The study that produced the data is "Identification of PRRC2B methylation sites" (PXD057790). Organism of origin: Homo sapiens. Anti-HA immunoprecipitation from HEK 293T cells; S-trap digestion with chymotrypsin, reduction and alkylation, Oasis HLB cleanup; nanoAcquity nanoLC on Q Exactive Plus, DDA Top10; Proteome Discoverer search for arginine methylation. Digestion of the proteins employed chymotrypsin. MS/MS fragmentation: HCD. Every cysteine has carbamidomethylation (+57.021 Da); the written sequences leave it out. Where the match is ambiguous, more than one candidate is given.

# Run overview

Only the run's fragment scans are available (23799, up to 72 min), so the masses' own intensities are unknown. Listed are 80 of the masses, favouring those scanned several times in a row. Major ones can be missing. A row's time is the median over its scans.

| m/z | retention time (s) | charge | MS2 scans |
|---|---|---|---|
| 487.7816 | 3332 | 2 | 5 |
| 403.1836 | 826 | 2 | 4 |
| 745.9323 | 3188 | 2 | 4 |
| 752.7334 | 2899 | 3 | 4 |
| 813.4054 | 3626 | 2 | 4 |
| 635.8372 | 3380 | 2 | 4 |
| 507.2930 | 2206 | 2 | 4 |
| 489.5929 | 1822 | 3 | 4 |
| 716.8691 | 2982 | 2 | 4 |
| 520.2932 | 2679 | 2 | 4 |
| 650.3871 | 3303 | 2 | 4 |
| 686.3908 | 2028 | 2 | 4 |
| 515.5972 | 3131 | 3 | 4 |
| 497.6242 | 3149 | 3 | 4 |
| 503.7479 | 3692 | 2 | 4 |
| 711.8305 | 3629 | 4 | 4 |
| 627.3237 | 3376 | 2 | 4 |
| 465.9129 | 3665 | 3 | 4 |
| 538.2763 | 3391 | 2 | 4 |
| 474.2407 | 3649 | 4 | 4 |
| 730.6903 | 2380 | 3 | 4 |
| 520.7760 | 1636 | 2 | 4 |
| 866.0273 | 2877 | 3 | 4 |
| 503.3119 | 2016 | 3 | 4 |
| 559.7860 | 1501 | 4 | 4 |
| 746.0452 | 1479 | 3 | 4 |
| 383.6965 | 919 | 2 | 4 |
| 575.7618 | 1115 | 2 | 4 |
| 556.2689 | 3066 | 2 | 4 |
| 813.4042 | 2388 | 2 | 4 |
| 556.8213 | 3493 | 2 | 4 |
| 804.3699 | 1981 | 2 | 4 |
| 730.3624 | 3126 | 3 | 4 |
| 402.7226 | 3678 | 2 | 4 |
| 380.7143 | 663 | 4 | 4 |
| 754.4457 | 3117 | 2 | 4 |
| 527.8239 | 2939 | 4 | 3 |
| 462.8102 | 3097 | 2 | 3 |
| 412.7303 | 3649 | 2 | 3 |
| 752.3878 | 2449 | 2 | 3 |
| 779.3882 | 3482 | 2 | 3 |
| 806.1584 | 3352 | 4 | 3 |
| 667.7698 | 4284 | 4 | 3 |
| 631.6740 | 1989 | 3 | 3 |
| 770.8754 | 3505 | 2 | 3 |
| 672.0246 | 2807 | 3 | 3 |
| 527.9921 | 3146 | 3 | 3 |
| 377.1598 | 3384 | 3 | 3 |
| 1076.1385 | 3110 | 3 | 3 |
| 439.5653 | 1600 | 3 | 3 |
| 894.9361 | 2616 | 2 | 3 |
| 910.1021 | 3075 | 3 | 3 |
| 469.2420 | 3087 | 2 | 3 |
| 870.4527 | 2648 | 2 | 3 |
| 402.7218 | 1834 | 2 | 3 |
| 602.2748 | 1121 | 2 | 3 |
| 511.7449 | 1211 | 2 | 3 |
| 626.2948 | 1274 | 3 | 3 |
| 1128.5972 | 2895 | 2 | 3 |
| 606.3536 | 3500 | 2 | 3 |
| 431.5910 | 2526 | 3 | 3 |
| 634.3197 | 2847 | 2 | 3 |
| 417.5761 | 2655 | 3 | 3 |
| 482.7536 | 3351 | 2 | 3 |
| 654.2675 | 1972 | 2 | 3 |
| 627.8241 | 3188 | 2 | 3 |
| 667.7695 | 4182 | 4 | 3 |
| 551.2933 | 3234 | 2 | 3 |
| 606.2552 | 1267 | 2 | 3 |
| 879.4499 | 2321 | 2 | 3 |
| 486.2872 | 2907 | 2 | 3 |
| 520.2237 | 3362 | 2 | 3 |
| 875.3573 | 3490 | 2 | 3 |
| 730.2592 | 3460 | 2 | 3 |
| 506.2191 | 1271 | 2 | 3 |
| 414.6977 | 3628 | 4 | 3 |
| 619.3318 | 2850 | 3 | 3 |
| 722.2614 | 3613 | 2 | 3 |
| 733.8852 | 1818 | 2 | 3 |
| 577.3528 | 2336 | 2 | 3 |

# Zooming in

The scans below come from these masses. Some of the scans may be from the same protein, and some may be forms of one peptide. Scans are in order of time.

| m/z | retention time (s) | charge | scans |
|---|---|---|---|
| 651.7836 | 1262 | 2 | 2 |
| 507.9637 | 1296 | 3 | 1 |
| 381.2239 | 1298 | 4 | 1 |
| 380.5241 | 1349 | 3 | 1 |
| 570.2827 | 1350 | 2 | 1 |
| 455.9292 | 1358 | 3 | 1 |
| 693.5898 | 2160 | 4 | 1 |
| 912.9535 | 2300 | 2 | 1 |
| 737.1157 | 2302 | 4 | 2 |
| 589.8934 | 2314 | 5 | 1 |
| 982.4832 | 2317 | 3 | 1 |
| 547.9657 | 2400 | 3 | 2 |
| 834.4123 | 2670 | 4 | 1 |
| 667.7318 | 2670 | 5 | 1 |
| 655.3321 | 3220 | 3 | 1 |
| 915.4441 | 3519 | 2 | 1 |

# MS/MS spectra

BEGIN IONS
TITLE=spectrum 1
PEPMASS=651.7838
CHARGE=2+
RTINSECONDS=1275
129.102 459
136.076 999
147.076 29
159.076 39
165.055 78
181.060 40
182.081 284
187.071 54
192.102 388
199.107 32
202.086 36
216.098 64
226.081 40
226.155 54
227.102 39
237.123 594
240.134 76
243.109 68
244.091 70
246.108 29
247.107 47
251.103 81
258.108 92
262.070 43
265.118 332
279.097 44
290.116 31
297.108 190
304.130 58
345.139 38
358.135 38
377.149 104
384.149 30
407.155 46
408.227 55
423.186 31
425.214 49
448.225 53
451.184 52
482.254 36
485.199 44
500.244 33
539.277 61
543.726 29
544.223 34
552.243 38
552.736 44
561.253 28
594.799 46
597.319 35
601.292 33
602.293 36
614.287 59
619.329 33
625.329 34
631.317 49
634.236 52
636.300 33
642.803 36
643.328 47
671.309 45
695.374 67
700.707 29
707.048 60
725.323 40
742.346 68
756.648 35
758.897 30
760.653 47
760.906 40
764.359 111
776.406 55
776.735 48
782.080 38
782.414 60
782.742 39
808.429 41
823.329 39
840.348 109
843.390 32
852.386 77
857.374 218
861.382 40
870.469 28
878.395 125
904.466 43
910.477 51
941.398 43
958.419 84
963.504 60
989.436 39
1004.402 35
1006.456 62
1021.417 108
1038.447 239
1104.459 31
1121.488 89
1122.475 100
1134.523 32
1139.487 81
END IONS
Top candidate: YTGEKGQNQDY
Probability: 99%
Not ruled out: none close
Ion assignments: 136.08 imm Y, 159.08 int(TG), 182.08 y1, 187.07 int(GE), 216.10 int(QD-CO), 237.12 a2, 243.11 int(QN), 244.09 int(QD), 247.11 b2-H2O, 265.12 b2, 279.10 y2-H2O, 297.11 y2, 304.13 b3-H2O, 358.14 int(NQD), 407.16 y3-H2O, 423.19 a4, 451.18 b4, 552.24 b10-H2O²⁺, 552.74 b10-NH3²⁺, 561.25 b10²⁺, 636.30 b6, 764.36 b7, 852.39 y7, 861.38 b8-NH3, 878.40 b8, 989.44 b9-NH3, 1006.46 b9, 1021.42 y9-NH3, 1038.45 y9, 1104.46 b10-NH3, 1121.49 b10, 1122.48 y10-NH3, 1139.49 y10

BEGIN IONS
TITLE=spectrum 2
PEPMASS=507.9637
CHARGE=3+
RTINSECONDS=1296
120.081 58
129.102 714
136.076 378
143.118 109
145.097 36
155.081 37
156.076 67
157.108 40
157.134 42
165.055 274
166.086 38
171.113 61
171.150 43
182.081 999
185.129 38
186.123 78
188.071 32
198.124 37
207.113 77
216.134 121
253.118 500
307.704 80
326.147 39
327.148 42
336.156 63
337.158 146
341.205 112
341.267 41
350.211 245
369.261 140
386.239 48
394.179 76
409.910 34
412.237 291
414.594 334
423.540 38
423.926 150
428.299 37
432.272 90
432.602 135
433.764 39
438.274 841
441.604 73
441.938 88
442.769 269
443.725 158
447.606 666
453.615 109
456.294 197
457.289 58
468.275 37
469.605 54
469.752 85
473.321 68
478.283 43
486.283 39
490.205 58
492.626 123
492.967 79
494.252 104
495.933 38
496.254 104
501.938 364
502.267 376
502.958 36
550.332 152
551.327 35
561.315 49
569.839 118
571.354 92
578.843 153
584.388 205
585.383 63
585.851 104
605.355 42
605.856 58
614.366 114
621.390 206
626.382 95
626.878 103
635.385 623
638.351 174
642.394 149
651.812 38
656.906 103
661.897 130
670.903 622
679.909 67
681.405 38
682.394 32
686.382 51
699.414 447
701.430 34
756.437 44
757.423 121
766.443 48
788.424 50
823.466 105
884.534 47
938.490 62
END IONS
Top candidate: RLVSKDGKSKGIAY
Probability: 99%
Not ruled out: none close
Ion assignments: 136.08 imm Y, 143.12 int(GI-CO), 157.13 int(IA-CO), 171.11 int(GI), 182.08 y1, 185.13 int(IA), 186.12 int(GK), 198.12 int(SK-H2O), 216.13 int(SK), 253.12 y2, 341.21 b6-H2O²⁺, 341.27 a3, 350.21 b6²⁺, 369.26 b3, 386.24 int(SKGI), 412.24 y8²⁺, 428.30 a4, 433.76 b8-H2O²⁺, 442.77 b8²⁺, 456.29 b4, 469.75 y9²⁺, 486.28 b9²⁺, 550.33 b10²⁺, 569.84 b11-H2O²⁺, 578.84 b11²⁺, 584.39 b5, 626.38 b12-H2O²⁺, 626.88 b12-H2O²⁺ iso1, 635.39 b12²⁺, 638.35 y6, 661.90 b13-H2O²⁺, 670.90 b13²⁺, 681.41 b6-H2O, 682.39 b6-NH3, 699.41 b6, 756.44 b7, 766.44 y7, 823.47 y8, 884.53 b8, 938.49 y9

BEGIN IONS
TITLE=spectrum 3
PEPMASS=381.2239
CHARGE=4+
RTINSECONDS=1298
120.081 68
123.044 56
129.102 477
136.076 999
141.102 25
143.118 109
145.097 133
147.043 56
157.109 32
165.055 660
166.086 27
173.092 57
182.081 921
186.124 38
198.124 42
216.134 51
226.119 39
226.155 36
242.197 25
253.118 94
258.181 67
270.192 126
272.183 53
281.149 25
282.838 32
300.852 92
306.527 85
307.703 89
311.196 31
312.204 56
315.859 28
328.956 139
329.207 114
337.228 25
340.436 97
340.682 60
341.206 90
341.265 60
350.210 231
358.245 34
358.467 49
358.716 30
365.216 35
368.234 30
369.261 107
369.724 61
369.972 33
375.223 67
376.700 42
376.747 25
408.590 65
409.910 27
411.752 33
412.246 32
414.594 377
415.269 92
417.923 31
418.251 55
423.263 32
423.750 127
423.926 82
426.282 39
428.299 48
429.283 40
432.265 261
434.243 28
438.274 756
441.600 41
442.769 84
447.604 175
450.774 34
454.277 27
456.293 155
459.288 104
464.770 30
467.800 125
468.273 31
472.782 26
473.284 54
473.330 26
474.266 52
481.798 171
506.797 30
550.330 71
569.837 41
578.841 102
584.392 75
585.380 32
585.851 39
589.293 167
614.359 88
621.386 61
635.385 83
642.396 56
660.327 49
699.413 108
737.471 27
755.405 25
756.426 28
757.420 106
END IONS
The same neutral mass as scan 2, in a different charge state and at about the same time. Shared peaks include scan 2's b6, b6²⁺, b8²⁺, b10²⁺, b11²⁺, b12²⁺, y1 and y2.
Top candidate: RLVSKDGKSKGIAY
Probability: 99%
Not ruled out: none close
Ion assignments: 136.08 imm Y, 182.08 y1, 242.20 a2, 253.12 y2, 270.19 b2, 341.21 b6-H2O²⁺, 341.27 a3, 350.21 b6²⁺, 369.26 b3, 423.93 b12³⁺, 428.30 a4, 442.77 b8²⁺, 447.60 b13³⁺, 456.29 b4, 550.33 b10²⁺, 569.84 b11-H2O²⁺, 578.84 b11²⁺, 584.39 b5, 635.39 b12²⁺, 699.41 b6

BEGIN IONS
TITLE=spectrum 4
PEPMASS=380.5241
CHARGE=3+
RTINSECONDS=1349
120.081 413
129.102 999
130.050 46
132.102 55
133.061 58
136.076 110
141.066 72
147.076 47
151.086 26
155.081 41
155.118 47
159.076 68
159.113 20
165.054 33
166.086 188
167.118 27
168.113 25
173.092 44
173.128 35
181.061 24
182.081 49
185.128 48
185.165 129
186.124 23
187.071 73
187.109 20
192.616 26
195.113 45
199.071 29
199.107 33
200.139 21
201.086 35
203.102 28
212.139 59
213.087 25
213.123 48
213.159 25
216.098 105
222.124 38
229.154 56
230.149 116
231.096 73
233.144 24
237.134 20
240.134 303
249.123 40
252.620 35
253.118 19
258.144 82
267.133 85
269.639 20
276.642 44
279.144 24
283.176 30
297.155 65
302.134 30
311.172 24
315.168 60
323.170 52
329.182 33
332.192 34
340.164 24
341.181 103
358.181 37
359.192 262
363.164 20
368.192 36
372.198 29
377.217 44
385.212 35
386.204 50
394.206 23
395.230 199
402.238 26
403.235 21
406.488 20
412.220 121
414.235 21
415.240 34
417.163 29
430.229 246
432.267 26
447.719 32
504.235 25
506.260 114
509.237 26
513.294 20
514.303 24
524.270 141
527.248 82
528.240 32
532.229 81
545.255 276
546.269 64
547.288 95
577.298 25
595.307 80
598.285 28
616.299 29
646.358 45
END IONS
Top candidate: KTEADAEKTF
Probability: 99%
Not ruled out: none close
Ion assignments: 120.08 imm F, 166.09 y1, 212.14 b2-H2O, 213.12 b2-NH3, 230.15 b2, 249.12 y2-H2O, 267.13 y2, 302.13 int(TEA), 311.17 int(AEK-H2O), 329.18 int(AEK), 341.18 b3-H2O, 359.19 b3, 377.22 y3-H2O, 395.23 y3, 412.22 b4-H2O, 417.16 int(TEAD), 430.23 b4, 506.26 y4-H2O, 524.27 y4, 527.25 b5-H2O, 545.26 b5, 577.30 y5-H2O, 595.31 y5, 598.29 b6-H2O, 616.30 b6

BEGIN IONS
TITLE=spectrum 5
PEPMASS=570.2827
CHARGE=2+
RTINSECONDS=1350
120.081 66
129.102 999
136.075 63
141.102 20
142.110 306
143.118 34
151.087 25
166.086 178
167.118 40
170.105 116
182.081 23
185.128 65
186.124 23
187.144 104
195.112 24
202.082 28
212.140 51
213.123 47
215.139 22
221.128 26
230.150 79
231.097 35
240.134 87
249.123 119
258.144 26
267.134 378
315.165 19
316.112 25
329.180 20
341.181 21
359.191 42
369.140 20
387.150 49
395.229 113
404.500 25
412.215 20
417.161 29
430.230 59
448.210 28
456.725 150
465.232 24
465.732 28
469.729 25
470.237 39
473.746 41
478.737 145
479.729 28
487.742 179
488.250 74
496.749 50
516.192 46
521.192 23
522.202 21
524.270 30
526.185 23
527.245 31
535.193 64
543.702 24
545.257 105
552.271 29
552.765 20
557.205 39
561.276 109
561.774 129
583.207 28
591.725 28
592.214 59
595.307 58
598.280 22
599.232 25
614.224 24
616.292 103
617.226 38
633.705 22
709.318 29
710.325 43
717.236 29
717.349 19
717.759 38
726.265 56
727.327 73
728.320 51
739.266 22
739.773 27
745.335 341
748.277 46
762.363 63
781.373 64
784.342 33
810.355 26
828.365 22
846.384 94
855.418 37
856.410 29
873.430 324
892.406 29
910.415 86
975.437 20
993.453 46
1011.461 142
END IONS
The same neutral mass as scan 4, in a different charge state and at about the same time. The peaks in common include that scan's b4, b5, b6, y1, y2, y3, y4 and y5.
Top candidate: KTEADAEKTF
Probability: 99%
Not ruled out: none close
Ion assignments: 120.08 imm F, 166.09 y1, 212.14 b2-H2O, 213.12 b2-NH3, 230.15 b2, 231.10 int(TE), 240.13 int(EK-H2O), 249.12 y2-H2O, 258.14 int(EK), 267.13 y2, 316.11 int(EAD), 329.18 int(AEK), 341.18 b3-H2O, 359.19 b3, 387.15 int(EADA), 395.23 y3, 412.22 b4-H2O, 417.16 int(TEAD), 430.23 b4, 478.74 b9-H2O²⁺, 487.74 b9²⁺, 524.27 y4, 527.25 b5-H2O, 545.26 b5, 561.28 prec-H2O²⁺, 561.77 prec-NH3²⁺, 595.31 y5, 598.28 b6-H2O, 616.29 b6, 727.33 b7-H2O, 745.34 b7, 781.37 y7, 855.42 b8-H2O, 856.41 b8-NH3, 873.43 b8, 892.41 y8-H2O, 910.42 y8, 993.45 y9-H2O, 1011.46 y9

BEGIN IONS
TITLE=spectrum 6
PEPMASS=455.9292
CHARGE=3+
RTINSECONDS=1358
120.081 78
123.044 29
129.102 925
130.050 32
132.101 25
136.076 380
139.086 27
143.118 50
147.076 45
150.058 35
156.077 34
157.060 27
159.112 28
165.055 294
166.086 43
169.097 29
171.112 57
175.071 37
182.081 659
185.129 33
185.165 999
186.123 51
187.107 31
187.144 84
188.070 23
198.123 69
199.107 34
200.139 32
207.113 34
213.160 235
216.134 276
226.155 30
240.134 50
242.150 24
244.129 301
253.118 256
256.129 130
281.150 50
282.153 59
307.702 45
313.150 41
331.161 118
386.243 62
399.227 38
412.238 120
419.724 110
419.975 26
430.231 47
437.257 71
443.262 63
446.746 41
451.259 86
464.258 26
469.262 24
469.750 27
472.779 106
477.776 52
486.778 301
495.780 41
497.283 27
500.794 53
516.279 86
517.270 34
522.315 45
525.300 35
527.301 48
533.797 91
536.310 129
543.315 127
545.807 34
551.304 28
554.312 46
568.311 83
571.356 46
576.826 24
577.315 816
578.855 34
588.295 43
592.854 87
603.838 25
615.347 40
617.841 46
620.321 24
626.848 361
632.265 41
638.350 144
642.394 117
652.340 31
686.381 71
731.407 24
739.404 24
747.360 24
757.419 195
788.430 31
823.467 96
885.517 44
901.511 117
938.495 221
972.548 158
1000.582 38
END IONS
Against scan 3, the neutral mass is about 156.10 Da lighter. Recurring here: scan 3's y1 and y2. Shifted by that mass, divided by the ion's charge: scan 3's b3 to 213.16 (b2 here), b6 to 543.32 (b5 here), b11²⁺ to 500.79 (b10²⁺ here).
Top candidate: LVSKDGKSKGIAY
Probability: 99%
Not ruled out: none close
Ion assignments: 136.08 imm Y, 143.12 int(GI-CO), 159.11 int(VS-CO), 169.10 int(VS-H2O), 171.11 int(GI), 182.08 y1, 185.13 int(IA), 185.17 a2, 186.12 int(GK), 187.11 int(VS), 198.12 int(SK-H2O), 213.16 b2, 216.13 int(SK), 242.15 int(GIA), 244.13 int(KD), 253.12 y2, 313.15 int(SKD-H2O), 331.16 int(SKD), 386.24 int(SKGI), 399.23 b8-H2O²⁺, 412.24 y8²⁺, 430.23 int(VSKD), 469.75 y9²⁺, 500.79 b10²⁺, 525.30 b5-H2O, 533.80 y10²⁺, 543.32 b5, 568.31 y11-H2O²⁺, 577.32 y11²⁺, 592.85 b12²⁺, 617.84 y12-H2O²⁺, 626.85 y12²⁺, 638.35 y6, 823.47 y8, 938.50 y9, 1000.58 b10

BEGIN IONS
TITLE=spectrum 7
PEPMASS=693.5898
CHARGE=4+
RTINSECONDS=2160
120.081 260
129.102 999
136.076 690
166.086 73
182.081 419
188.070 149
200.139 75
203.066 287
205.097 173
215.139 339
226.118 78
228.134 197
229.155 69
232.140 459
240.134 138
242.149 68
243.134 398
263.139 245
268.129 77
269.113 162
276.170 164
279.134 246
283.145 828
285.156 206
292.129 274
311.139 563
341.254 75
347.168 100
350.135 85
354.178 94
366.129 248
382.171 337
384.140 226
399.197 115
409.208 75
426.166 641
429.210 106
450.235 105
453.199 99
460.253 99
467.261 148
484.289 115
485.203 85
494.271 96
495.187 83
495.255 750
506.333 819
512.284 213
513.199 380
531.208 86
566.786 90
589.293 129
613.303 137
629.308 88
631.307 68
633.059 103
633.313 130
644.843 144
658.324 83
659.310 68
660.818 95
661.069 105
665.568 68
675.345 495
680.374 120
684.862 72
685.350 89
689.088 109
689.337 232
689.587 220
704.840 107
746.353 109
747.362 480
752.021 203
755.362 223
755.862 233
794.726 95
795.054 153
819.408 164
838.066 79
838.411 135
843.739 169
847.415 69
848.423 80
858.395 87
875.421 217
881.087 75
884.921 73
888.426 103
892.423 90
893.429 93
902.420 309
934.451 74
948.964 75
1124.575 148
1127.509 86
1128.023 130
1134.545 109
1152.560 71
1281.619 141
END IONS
Top candidate: IEFKTEADAEKTFEEKQGTEIDGR
Probability: 99%
Not ruled out: none close
Ion assignments: 120.08 imm F, 215.14 a2, 232.14 y2, 243.13 b2, 347.17 y3, 429.21 y8-H2O²⁺, 460.25 y4, 566.79 y10²⁺, 589.29 y5, 613.30 y16³⁺, 631.31 y11²⁺, 633.06 y22⁴⁺, 633.31 y22⁴⁺ iso1, 689.09 prec-H2O⁴⁺, 689.34 prec-NH3⁴⁺, 689.59 prec-NH3⁴⁺ iso1, 704.84 y12²⁺, 746.35 y13-H2O²⁺, 747.36 y7, 752.02 y20³⁺, 755.36 y13²⁺, 755.86 y13²⁺ iso1, 794.73 y21³⁺, 795.05 y21³⁺ iso1, 819.41 y14²⁺, 843.74 y22³⁺, 847.42 b22³⁺, 858.40 y8-NH3, 875.42 y8, 884.92 b15²⁺, 934.45 b8, 948.96 b16²⁺, 1134.55 b10

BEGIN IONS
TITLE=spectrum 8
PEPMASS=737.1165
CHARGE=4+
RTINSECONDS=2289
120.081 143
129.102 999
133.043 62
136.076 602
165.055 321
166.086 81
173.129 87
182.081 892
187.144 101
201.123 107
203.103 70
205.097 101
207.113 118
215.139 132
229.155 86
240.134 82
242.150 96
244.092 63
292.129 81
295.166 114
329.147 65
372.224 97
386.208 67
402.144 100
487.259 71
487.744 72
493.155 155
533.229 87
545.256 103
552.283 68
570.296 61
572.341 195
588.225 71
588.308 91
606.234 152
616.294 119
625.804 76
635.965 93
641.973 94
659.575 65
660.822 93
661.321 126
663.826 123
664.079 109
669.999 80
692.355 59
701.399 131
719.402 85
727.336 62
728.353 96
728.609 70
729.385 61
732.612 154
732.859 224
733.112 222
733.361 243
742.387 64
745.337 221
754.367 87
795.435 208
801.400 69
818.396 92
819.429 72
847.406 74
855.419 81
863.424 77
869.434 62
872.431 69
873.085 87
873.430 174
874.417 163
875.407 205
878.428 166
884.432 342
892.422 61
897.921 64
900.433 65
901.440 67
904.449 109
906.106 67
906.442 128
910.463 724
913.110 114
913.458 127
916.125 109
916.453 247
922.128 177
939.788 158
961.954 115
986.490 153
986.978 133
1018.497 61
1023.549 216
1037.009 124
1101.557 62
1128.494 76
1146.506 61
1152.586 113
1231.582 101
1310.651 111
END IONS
Relative to scan 5, the neutral mass is about 1805.89 Da heavier. The peaks in common include scan 5's b5, b6, b7, b8 and b9²⁺.
Top candidate: KTEADAEKTFEEKQGTEIDGRSISLY
Probability: 99%
Not ruled out: none close
Ion assignments: 120.08 imm F, 136.08 imm Y, 173.13 int(SI-CO), 182.08 y1, 201.12 int(SI), 295.17 y2, 487.74 b9²⁺, 545.26 b5, 616.29 b6, 625.80 b11²⁺, 732.61 prec-H2O⁴⁺, 732.86 prec-NH3⁴⁺, 733.11 prec-NH3⁴⁺ iso1, 733.36 prec-NH3⁴⁺ iso2, 745.34 b7, 754.37 b13²⁺, 795.44 y7, 818.40 b14²⁺, 855.42 b23³⁺, 873.43 b8, 884.43 b24³⁺, 906.11 y24³⁺, 906.44 y24³⁺ iso1, 910.46 y8, 922.13 b25³⁺, 939.79 y25³⁺, 961.95 b17²⁺, 986.49 y17²⁺, 1018.50 b18²⁺, 1023.55 y9, 1037.01 y18²⁺, 1152.59 y10, 1310.65 y12

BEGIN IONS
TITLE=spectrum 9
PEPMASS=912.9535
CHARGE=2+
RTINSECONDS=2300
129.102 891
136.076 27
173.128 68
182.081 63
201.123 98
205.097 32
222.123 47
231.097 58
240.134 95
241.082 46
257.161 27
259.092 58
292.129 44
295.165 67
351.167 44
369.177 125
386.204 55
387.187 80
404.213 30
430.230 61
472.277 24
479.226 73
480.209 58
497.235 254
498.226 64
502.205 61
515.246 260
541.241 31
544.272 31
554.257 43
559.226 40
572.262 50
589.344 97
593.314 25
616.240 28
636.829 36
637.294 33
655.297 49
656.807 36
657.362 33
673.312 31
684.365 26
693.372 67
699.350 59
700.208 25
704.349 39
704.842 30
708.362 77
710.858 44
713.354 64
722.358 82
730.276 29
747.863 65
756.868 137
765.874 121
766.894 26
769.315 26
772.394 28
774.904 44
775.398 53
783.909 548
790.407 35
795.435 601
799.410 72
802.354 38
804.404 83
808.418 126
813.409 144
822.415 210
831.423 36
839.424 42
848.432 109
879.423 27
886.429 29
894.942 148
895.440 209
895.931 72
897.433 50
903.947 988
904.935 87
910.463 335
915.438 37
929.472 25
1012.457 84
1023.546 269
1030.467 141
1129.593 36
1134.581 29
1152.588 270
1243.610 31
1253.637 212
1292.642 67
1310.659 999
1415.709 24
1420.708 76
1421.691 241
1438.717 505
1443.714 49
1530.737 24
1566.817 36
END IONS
Against scan 8, the neutral mass is about 1120.54 Da lighter. Recurring here: scan 8's y1, y2, y7, y8, y9, y10 and y12.
Top candidate: EEKQGTEIDGRSISLY
Probability: 99%
Not ruled out: none close
Ion assignments: 136.08 imm Y, 173.13 int(SI-CO), 182.08 y1, 201.12 int(SI), 231.10 a2, 241.08 b2-H2O, 257.16 int(KQ), 259.09 b2, 295.17 y2, 369.18 b3-H2O, 386.20 int(EKQ), 387.19 b3, 497.24 b4-H2O, 515.25 b4, 544.27 a5, 554.26 b5-H2O, 572.26 b5, 656.81 b12-H2O²⁺, 673.31 b6, 710.86 y13-H2O²⁺, 713.35 b13-H2O²⁺, 722.36 b13²⁺, 756.87 b14-H2O²⁺, 765.87 b14²⁺, 774.90 y14-H2O²⁺, 775.40 y14-NH3²⁺, 783.91 y14²⁺, 795.44 y7, 802.35 b7, 813.41 b15-H2O²⁺, 822.42 b15²⁺, 839.42 y15-H2O²⁺, 848.43 y15²⁺, 897.43 b8-H2O, 903.95 prec-H2O²⁺, 910.46 y8, 915.44 b8, 1012.46 b9-H2O, 1023.55 y9, 1030.47 b9, 1134.58 y10-H2O, 1152.59 y10, 1253.64 y11, 1292.64 y12-H2O, 1310.66 y12, 1415.71 a13, 1420.71 y13-H2O, 1421.69 y13-NH3, 1438.72 y13, 1443.71 b13, 1530.74 b14, 1566.82 y14

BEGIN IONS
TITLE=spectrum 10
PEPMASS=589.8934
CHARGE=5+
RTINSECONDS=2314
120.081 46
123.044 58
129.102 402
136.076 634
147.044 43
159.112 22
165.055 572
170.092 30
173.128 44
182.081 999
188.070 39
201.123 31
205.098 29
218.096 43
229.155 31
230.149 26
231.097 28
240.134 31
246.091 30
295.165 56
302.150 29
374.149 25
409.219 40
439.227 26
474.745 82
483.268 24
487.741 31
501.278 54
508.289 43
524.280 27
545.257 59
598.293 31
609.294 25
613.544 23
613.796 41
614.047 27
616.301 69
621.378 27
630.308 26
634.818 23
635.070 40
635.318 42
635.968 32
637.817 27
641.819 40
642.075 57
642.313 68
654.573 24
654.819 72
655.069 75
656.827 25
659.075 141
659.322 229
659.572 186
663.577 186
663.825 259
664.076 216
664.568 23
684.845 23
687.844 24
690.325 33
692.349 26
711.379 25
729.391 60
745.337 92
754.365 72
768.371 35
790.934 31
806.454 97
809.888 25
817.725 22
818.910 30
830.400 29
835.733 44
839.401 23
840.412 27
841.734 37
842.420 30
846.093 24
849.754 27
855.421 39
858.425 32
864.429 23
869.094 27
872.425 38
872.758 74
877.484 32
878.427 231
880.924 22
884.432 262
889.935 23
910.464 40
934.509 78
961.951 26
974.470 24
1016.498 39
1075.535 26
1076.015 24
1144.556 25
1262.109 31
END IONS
The same neutral mass as scan 8, in a different charge state and at about the same time. Shared peaks include scan 8's b9²⁺, b13²⁺, b17²⁺, b23³⁺, b24³⁺, y1, y2 and y8.
Top candidate: KTEADAEKTFEEKQGTEIDGRSISLY
Probability: 99%
Not ruled out: none close
Ion assignments: 120.08 imm F, 136.08 imm Y, 182.08 y1, 230.15 b2, 295.17 y2, 487.74 b9²⁺, 545.26 b5, 690.33 b12²⁺, 745.34 b7, 754.37 b13²⁺, 809.89 b14-NH3²⁺, 817.73 b22³⁺, 855.42 b23³⁺, 884.43 b24³⁺, 910.46 y8, 961.95 b17²⁺, 974.47 b9, 1076.02 b19²⁺

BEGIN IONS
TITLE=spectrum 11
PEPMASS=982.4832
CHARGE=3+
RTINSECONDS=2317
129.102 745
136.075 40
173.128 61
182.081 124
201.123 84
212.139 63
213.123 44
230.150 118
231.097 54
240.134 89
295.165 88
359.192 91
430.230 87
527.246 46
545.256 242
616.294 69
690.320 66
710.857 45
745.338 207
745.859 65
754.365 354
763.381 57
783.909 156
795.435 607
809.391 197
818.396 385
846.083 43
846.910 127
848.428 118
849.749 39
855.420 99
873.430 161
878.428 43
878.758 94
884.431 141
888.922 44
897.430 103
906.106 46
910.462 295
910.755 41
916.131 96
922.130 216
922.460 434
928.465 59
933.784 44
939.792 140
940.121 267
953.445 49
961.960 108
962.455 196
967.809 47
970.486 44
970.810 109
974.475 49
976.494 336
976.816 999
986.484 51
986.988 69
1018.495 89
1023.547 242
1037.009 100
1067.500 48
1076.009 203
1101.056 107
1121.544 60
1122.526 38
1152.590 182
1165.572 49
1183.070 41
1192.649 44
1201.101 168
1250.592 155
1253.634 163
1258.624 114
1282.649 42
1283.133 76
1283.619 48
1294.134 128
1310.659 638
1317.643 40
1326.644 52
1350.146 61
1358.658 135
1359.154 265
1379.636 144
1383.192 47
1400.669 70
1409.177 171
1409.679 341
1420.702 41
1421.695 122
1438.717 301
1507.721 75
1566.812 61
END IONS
The same neutral mass as scan 10, in a different charge state and at about the same time. The peaks in common include that scan's b9, b12²⁺, b13²⁺, b17²⁺, b19²⁺, y1, y2 and y8.
Top candidate: KTEADAEKTFEEKQGTEIDGRSISLY
Probability: 99%
Not ruled out: none close
Ion assignments: 136.08 imm Y, 173.13 int(SI-CO), 182.08 y1, 201.12 int(SI), 212.14 b2-H2O, 213.12 b2-NH3, 230.15 b2, 231.10 int(TE), 295.17 y2, 359.19 b3, 430.23 b4, 527.25 b5-H2O, 545.26 b5, 616.29 b6, 690.32 b12²⁺, 710.86 y13-H2O²⁺, 745.34 b7, 745.86 b13-NH3²⁺, 754.37 b13²⁺, 783.91 y14²⁺, 795.44 y7, 809.39 b14-H2O²⁺, 818.40 b14²⁺, 846.91 b15²⁺, 848.43 y15²⁺, 855.42 b8-H2O, 873.43 b8, 888.92 b16-NH3²⁺, 897.43 b16²⁺, 906.11 y24³⁺, 910.46 y8, 939.79 y25³⁺, 940.12 y25³⁺ iso1, 953.45 b17-NH3²⁺, 961.96 b17²⁺, 962.46 b17²⁺ iso1, 974.48 b9, 976.82 prec-NH3³⁺, 986.48 y17²⁺, 986.99 y17²⁺ iso1, 1018.50 b18²⁺, 1023.55 y9, 1037.01 y18²⁺, 1067.50 b19-NH3²⁺, 1076.01 b19²⁺, 1101.06 y19²⁺, 1121.54 b10, 1152.59 y10, 1165.57 y20²⁺, 1201.10 y21²⁺, 1250.59 b11, 1253.63 y11, 1294.13 y23²⁺, 1310.66 y12, 1350.15 y24-NH3²⁺, 1358.66 y24²⁺, 1359.15 y24²⁺ iso1, 1379.64 b12, 1400.67 y25-NH3²⁺, 1409.18 y25²⁺, 1409.68 y25²⁺ iso1, 1420.70 y13-H2O, 1421.70 y13-NH3, 1438.72 y13, 1507.72 b13, 1566.81 y14

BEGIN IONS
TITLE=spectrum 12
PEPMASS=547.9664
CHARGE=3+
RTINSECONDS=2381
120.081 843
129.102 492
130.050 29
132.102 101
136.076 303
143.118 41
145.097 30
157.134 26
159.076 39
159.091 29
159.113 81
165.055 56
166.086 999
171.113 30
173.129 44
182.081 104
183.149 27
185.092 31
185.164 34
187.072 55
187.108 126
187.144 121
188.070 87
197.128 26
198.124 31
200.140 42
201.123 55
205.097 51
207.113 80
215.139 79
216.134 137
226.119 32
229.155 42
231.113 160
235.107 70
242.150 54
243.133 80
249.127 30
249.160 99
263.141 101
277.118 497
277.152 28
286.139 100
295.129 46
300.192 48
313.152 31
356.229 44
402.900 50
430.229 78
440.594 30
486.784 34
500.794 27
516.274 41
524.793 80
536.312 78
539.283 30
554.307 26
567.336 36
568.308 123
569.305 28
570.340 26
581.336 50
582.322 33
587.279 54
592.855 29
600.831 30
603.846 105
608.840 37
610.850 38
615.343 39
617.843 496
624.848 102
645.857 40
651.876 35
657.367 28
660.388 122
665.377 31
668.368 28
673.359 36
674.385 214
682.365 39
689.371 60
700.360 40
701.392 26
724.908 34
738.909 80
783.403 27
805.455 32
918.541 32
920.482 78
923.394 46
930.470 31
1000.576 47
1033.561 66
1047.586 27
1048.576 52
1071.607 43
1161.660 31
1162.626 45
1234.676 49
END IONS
Top candidate: VSKDGKSKGIAYIEF
Probability: 99%
Not ruled out: none close
Ion assignments: 120.08 imm F, 136.08 imm Y, 143.12 int(GI-CO), 159.11 a2, 166.09 y1, 171.11 int(GI), 187.11 b2, 198.12 int(SK-H2O), 207.11 int(AY-CO), 215.14 int(IE-CO), 216.13 int(SK), 235.11 int(AY), 242.15 int(GIA), 243.13 int(IE), 249.16 int(YI-CO), 277.12 y2-H2O, 277.15 int(YI), 295.13 y2, 430.23 b4, 500.79 b10²⁺, 536.31 b11²⁺, 608.84 b12-H2O²⁺, 615.34 b6, 617.84 b12²⁺, 665.38 b13-H2O²⁺, 674.39 b13²⁺, 738.91 b14²⁺, 1000.58 b10, 1071.61 b11, 1234.68 b12

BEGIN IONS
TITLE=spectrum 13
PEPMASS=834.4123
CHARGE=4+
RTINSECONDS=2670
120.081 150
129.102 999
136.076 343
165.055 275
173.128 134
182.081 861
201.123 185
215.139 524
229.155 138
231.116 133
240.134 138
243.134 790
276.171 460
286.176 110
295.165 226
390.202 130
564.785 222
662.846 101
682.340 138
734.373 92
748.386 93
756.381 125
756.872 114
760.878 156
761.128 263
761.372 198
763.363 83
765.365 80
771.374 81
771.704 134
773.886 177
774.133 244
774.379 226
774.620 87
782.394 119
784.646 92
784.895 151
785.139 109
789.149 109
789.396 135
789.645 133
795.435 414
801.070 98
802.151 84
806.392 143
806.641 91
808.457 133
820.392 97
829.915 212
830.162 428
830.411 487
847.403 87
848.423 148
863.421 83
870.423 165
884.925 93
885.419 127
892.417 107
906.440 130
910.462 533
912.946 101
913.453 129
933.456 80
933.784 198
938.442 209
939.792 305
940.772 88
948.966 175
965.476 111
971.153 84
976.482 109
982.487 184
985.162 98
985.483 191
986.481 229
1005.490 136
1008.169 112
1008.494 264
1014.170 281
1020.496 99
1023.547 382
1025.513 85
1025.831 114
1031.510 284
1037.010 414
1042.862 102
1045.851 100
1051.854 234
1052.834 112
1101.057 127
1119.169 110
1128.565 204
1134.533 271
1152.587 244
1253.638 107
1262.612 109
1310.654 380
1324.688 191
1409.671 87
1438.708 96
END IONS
Compared with scan 8, this peptide measures about 389.18 Da heavier. The peaks in common include scan 8's y7, y8, y9, y10, y12, y17²⁺, y18²⁺ and y25³⁺. Shifted by that mass, divided by the ion's charge: scan 8's b6 to 1005.49 (b9 here), b7 to 1134.53 (b10 here), b8 to 1262.61 (b11 here), b9²⁺ to 682.34 (b12²⁺ here), b11²⁺ to 820.39 (b14²⁺ here).
Top candidate: IEFKTEADAEKTFEEKQGTEIDGRSISLY
Probability: 99%
Not ruled out: none close
Ion assignments: 120.08 imm F, 136.08 imm Y, 173.13 int(SI-CO), 182.08 y1, 201.12 int(SI), 215.14 a2, 243.13 b2, 276.17 int(FK), 295.17 y2, 390.20 b3, 682.34 b12²⁺, 734.37 y19³⁺, 748.39 b6, 771.37 b20³⁺, 771.70 b20³⁺ iso1, 773.89 y27⁴⁺, 774.13 y27⁴⁺ iso1, 774.38 y27⁴⁺ iso2, 795.44 y7, 801.07 y21³⁺, 820.39 b14²⁺, 829.92 prec-H2O⁴⁺, 830.16 prec-NH3⁴⁺, 830.41 prec-NH3⁴⁺ iso1, 847.40 b22³⁺, 848.42 y15²⁺, 884.93 b15²⁺, 885.42 b15²⁺ iso1, 910.46 y8, 912.95 y16²⁺, 913.45 y16²⁺ iso1, 939.79 y25³⁺, 948.97 b16²⁺, 982.49 y26³⁺, 985.16 b26³⁺, 986.48 y17²⁺, 1005.49 b9, 1014.17 b27³⁺, 1023.55 y9, 1031.51 y27³⁺, 1037.01 y18²⁺, 1051.85 b28³⁺, 1101.06 y19²⁺, 1134.53 b10, 1152.59 y10, 1253.64 y11, 1262.61 b11, 1310.65 y12, 1438.71 y13

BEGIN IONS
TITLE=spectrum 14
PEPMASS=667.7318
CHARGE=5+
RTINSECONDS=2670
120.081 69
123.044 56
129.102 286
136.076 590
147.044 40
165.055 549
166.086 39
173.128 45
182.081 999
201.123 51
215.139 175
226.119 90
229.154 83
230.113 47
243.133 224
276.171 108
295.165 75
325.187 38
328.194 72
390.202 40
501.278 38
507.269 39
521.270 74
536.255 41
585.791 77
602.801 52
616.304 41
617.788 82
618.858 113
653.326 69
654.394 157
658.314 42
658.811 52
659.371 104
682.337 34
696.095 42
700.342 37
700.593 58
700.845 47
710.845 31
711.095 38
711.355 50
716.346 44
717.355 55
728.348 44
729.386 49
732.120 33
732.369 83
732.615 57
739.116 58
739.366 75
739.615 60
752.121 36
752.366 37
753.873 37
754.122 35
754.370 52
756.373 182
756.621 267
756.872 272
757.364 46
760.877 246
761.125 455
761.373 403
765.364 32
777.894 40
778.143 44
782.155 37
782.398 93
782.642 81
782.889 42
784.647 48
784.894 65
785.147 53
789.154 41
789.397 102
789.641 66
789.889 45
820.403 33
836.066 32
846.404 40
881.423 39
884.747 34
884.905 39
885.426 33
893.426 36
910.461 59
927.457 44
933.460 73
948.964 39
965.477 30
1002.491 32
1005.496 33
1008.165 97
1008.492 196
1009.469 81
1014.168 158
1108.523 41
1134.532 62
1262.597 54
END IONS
The same neutral mass as scan 13, at another charge and at about the same time. The peaks in common include that scan's b10, b12²⁺, b14²⁺, b16²⁺, b27³⁺, y1, y2 and y8.
Top candidate: IEFKTEADAEKTFEEKQGTEIDGRSISLY
Probability: 90%
Not ruled out: none close
Ion assignments: 120.08 imm F, 136.08 imm Y, 182.08 y1, 215.14 a2, 243.13 b2, 295.17 y2, 390.20 b3, 682.34 b12²⁺, 711.36 y13-NH3²⁺, 728.35 b19³⁺, 820.40 b14²⁺, 893.43 y8-NH3, 910.46 y8, 948.96 b16²⁺, 1005.50 b9, 1014.17 b27³⁺, 1134.53 b10

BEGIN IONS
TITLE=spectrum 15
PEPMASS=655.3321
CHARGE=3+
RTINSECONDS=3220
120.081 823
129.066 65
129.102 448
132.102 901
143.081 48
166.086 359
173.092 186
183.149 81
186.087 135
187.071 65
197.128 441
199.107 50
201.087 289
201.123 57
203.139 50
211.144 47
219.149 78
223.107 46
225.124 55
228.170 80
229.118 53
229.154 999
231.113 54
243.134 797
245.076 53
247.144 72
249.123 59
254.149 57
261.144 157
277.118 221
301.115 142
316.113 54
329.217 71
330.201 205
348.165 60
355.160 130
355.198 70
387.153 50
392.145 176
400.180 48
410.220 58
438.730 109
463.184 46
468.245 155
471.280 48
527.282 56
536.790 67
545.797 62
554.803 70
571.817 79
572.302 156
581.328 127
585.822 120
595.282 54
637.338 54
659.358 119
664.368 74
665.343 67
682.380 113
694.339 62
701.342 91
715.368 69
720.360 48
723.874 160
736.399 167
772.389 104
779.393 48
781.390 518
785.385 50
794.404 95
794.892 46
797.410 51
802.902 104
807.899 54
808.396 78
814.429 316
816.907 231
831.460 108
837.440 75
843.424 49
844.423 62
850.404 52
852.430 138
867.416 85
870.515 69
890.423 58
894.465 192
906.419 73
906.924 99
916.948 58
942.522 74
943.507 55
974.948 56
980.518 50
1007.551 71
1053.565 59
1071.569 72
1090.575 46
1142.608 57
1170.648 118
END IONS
Top candidate: KVTQDELKEVFEDAAEI
Probability: 99%
Not ruled out: none close
Ion assignments: 120.08 imm F, 132.10 y1, 143.08 int(AA), 173.09 int(AE-CO), 187.07 int(DA), 201.09 int(AE), 201.12 int(VT), 211.14 b2-NH3, 219.15 int(VF-CO), 228.17 b2, 229.12 int(EV), 243.13 y2-H2O, 245.08 int(DE), 247.14 int(VF), 249.12 int(FE-CO), 261.14 y2, 277.12 int(FE), 316.11 int(EDA), 329.22 b3, 387.15 int(EDAA), 392.15 int(FED), 463.18 int(FEDA), 527.28 b9-H2O²⁺, 572.30 b5, 585.82 b10²⁺, 659.36 b11²⁺, 701.34 b6, 715.37 b12-NH3²⁺, 723.87 b12²⁺, 772.39 b13-H2O²⁺, 781.39 b13²⁺, 797.41 b7-NH3, 807.90 b14-H2O²⁺, 808.40 b14-NH3²⁺, 814.43 b7, 816.91 b14²⁺, 843.42 b15-H2O²⁺, 852.43 b15²⁺, 916.95 b16²⁺, 942.52 b8, 1053.57 b9-H2O, 1071.57 b9, 1170.65 b10

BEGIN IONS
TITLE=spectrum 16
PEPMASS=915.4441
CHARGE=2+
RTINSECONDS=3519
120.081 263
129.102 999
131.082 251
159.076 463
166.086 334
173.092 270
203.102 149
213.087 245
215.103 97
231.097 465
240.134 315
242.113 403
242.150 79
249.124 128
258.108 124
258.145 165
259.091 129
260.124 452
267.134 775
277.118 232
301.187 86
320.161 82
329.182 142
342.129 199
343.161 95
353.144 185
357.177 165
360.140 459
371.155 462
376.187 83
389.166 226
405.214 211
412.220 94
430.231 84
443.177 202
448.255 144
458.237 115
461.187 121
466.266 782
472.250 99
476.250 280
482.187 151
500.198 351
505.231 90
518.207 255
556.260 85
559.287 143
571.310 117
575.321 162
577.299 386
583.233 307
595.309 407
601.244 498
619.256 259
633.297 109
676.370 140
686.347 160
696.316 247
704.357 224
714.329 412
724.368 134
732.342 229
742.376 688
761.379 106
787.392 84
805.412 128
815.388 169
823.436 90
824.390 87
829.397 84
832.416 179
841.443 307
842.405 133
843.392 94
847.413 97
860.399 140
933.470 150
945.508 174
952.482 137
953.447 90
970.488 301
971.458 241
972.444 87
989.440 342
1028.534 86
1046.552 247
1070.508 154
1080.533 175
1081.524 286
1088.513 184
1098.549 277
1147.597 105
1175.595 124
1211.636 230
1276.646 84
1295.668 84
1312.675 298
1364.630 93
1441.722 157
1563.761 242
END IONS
Top candidate: SATEETLQEVFEKATF
Probability: 99%
Not ruled out: none close
Ion assignments: 120.08 imm F, 131.08 a2, 159.08 b2, 166.09 y1, 173.09 int(AT), 203.10 int(TE-CO), 213.09 int(TE-H2O), 231.10 int(TE), 240.13 int(EK-H2O), 242.11 b3-H2O, 242.15 int(LQ), 249.12 y2-H2O, 258.11 int(QE), 258.15 int(EK), 259.09 int(EE), 260.12 b3, 267.13 y2, 277.12 int(FE), 301.19 int(KAT), 320.16 y3-H2O, 329.18 int(EKA), 342.13 int(TEE-H2O), 357.18 int(QEV), 360.14 int(TEE), 371.16 b4-H2O, 376.19 int(EVF), 389.17 b4, 405.21 int(FEK), 430.23 int(EKAT), 448.26 y4-H2O, 461.19 int(TEET), 466.27 y4, 476.25 int(FEKA), 500.20 b5-H2O, 505.23 int(EVFE), 518.21 b5, 577.30 y5-H2O, 595.31 y5, 601.24 b6-H2O, 619.26 b6, 714.33 b7-H2O, 724.37 y6-H2O, 732.34 b7, 742.38 y6, 823.44 y7-H2O, 824.39 b15-NH3²⁺, 841.44 y7, 860.40 b8, 952.48 y8-H2O, 970.49 y8, 989.44 b9, 1070.51 b10-H2O, 1080.53 y9-H2O, 1081.52 y9-NH3, 1088.51 b10, 1098.55 y9, 1211.64 y10, 1312.68 y11, 1364.63 b12, 1441.72 y12, 1563.76 b14

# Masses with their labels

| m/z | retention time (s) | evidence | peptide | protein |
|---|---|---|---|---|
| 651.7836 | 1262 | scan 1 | YTGEKGQNQDY | NCL |
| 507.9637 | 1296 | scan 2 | RLVSKDGKSKGIAY | NCL |
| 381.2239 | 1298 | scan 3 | RLVSKDGKSKGIAY | NCL |
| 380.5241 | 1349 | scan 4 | KTEADAEKTF | NCL |
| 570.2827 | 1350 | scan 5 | KTEADAEKTF | NCL |
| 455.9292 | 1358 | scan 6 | LVSKDGKSKGIAY | NCL |
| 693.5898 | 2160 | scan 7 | IEFKTEADAEKTFEEKQGTEIDGR | NCL |
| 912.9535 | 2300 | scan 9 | EEKQGTEIDGRSISLY | NCL |
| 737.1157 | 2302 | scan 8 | KTEADAEKTFEEKQGTEIDGRSISLY | NCL |
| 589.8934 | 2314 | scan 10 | KTEADAEKTFEEKQGTEIDGRSISLY | NCL |
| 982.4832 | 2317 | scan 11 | KTEADAEKTFEEKQGTEIDGRSISLY | NCL |
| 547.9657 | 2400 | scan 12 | VSKDGKSKGIAYIEF | NCL |
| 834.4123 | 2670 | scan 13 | IEFKTEADAEKTFEEKQGTEIDGRSISLY | NCL |
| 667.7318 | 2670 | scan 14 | IEFKTEADAEKTFEEKQGTEIDGRSISLY | NCL |
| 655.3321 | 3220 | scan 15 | KVTQDELKEVFEDAAEI | NCL |
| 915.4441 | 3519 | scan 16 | SATEETLQEVFEKATF | NCL |

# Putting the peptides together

- Scans 1, 2, 3, 4, 5, 6, 7, 8, 9, 10, 11, 12, 13, 14, 15 and 16: 11 peptides of Nucleolin (NCL, P19338). These scans cover residues 403-473 and 496-511 of its 710 residues.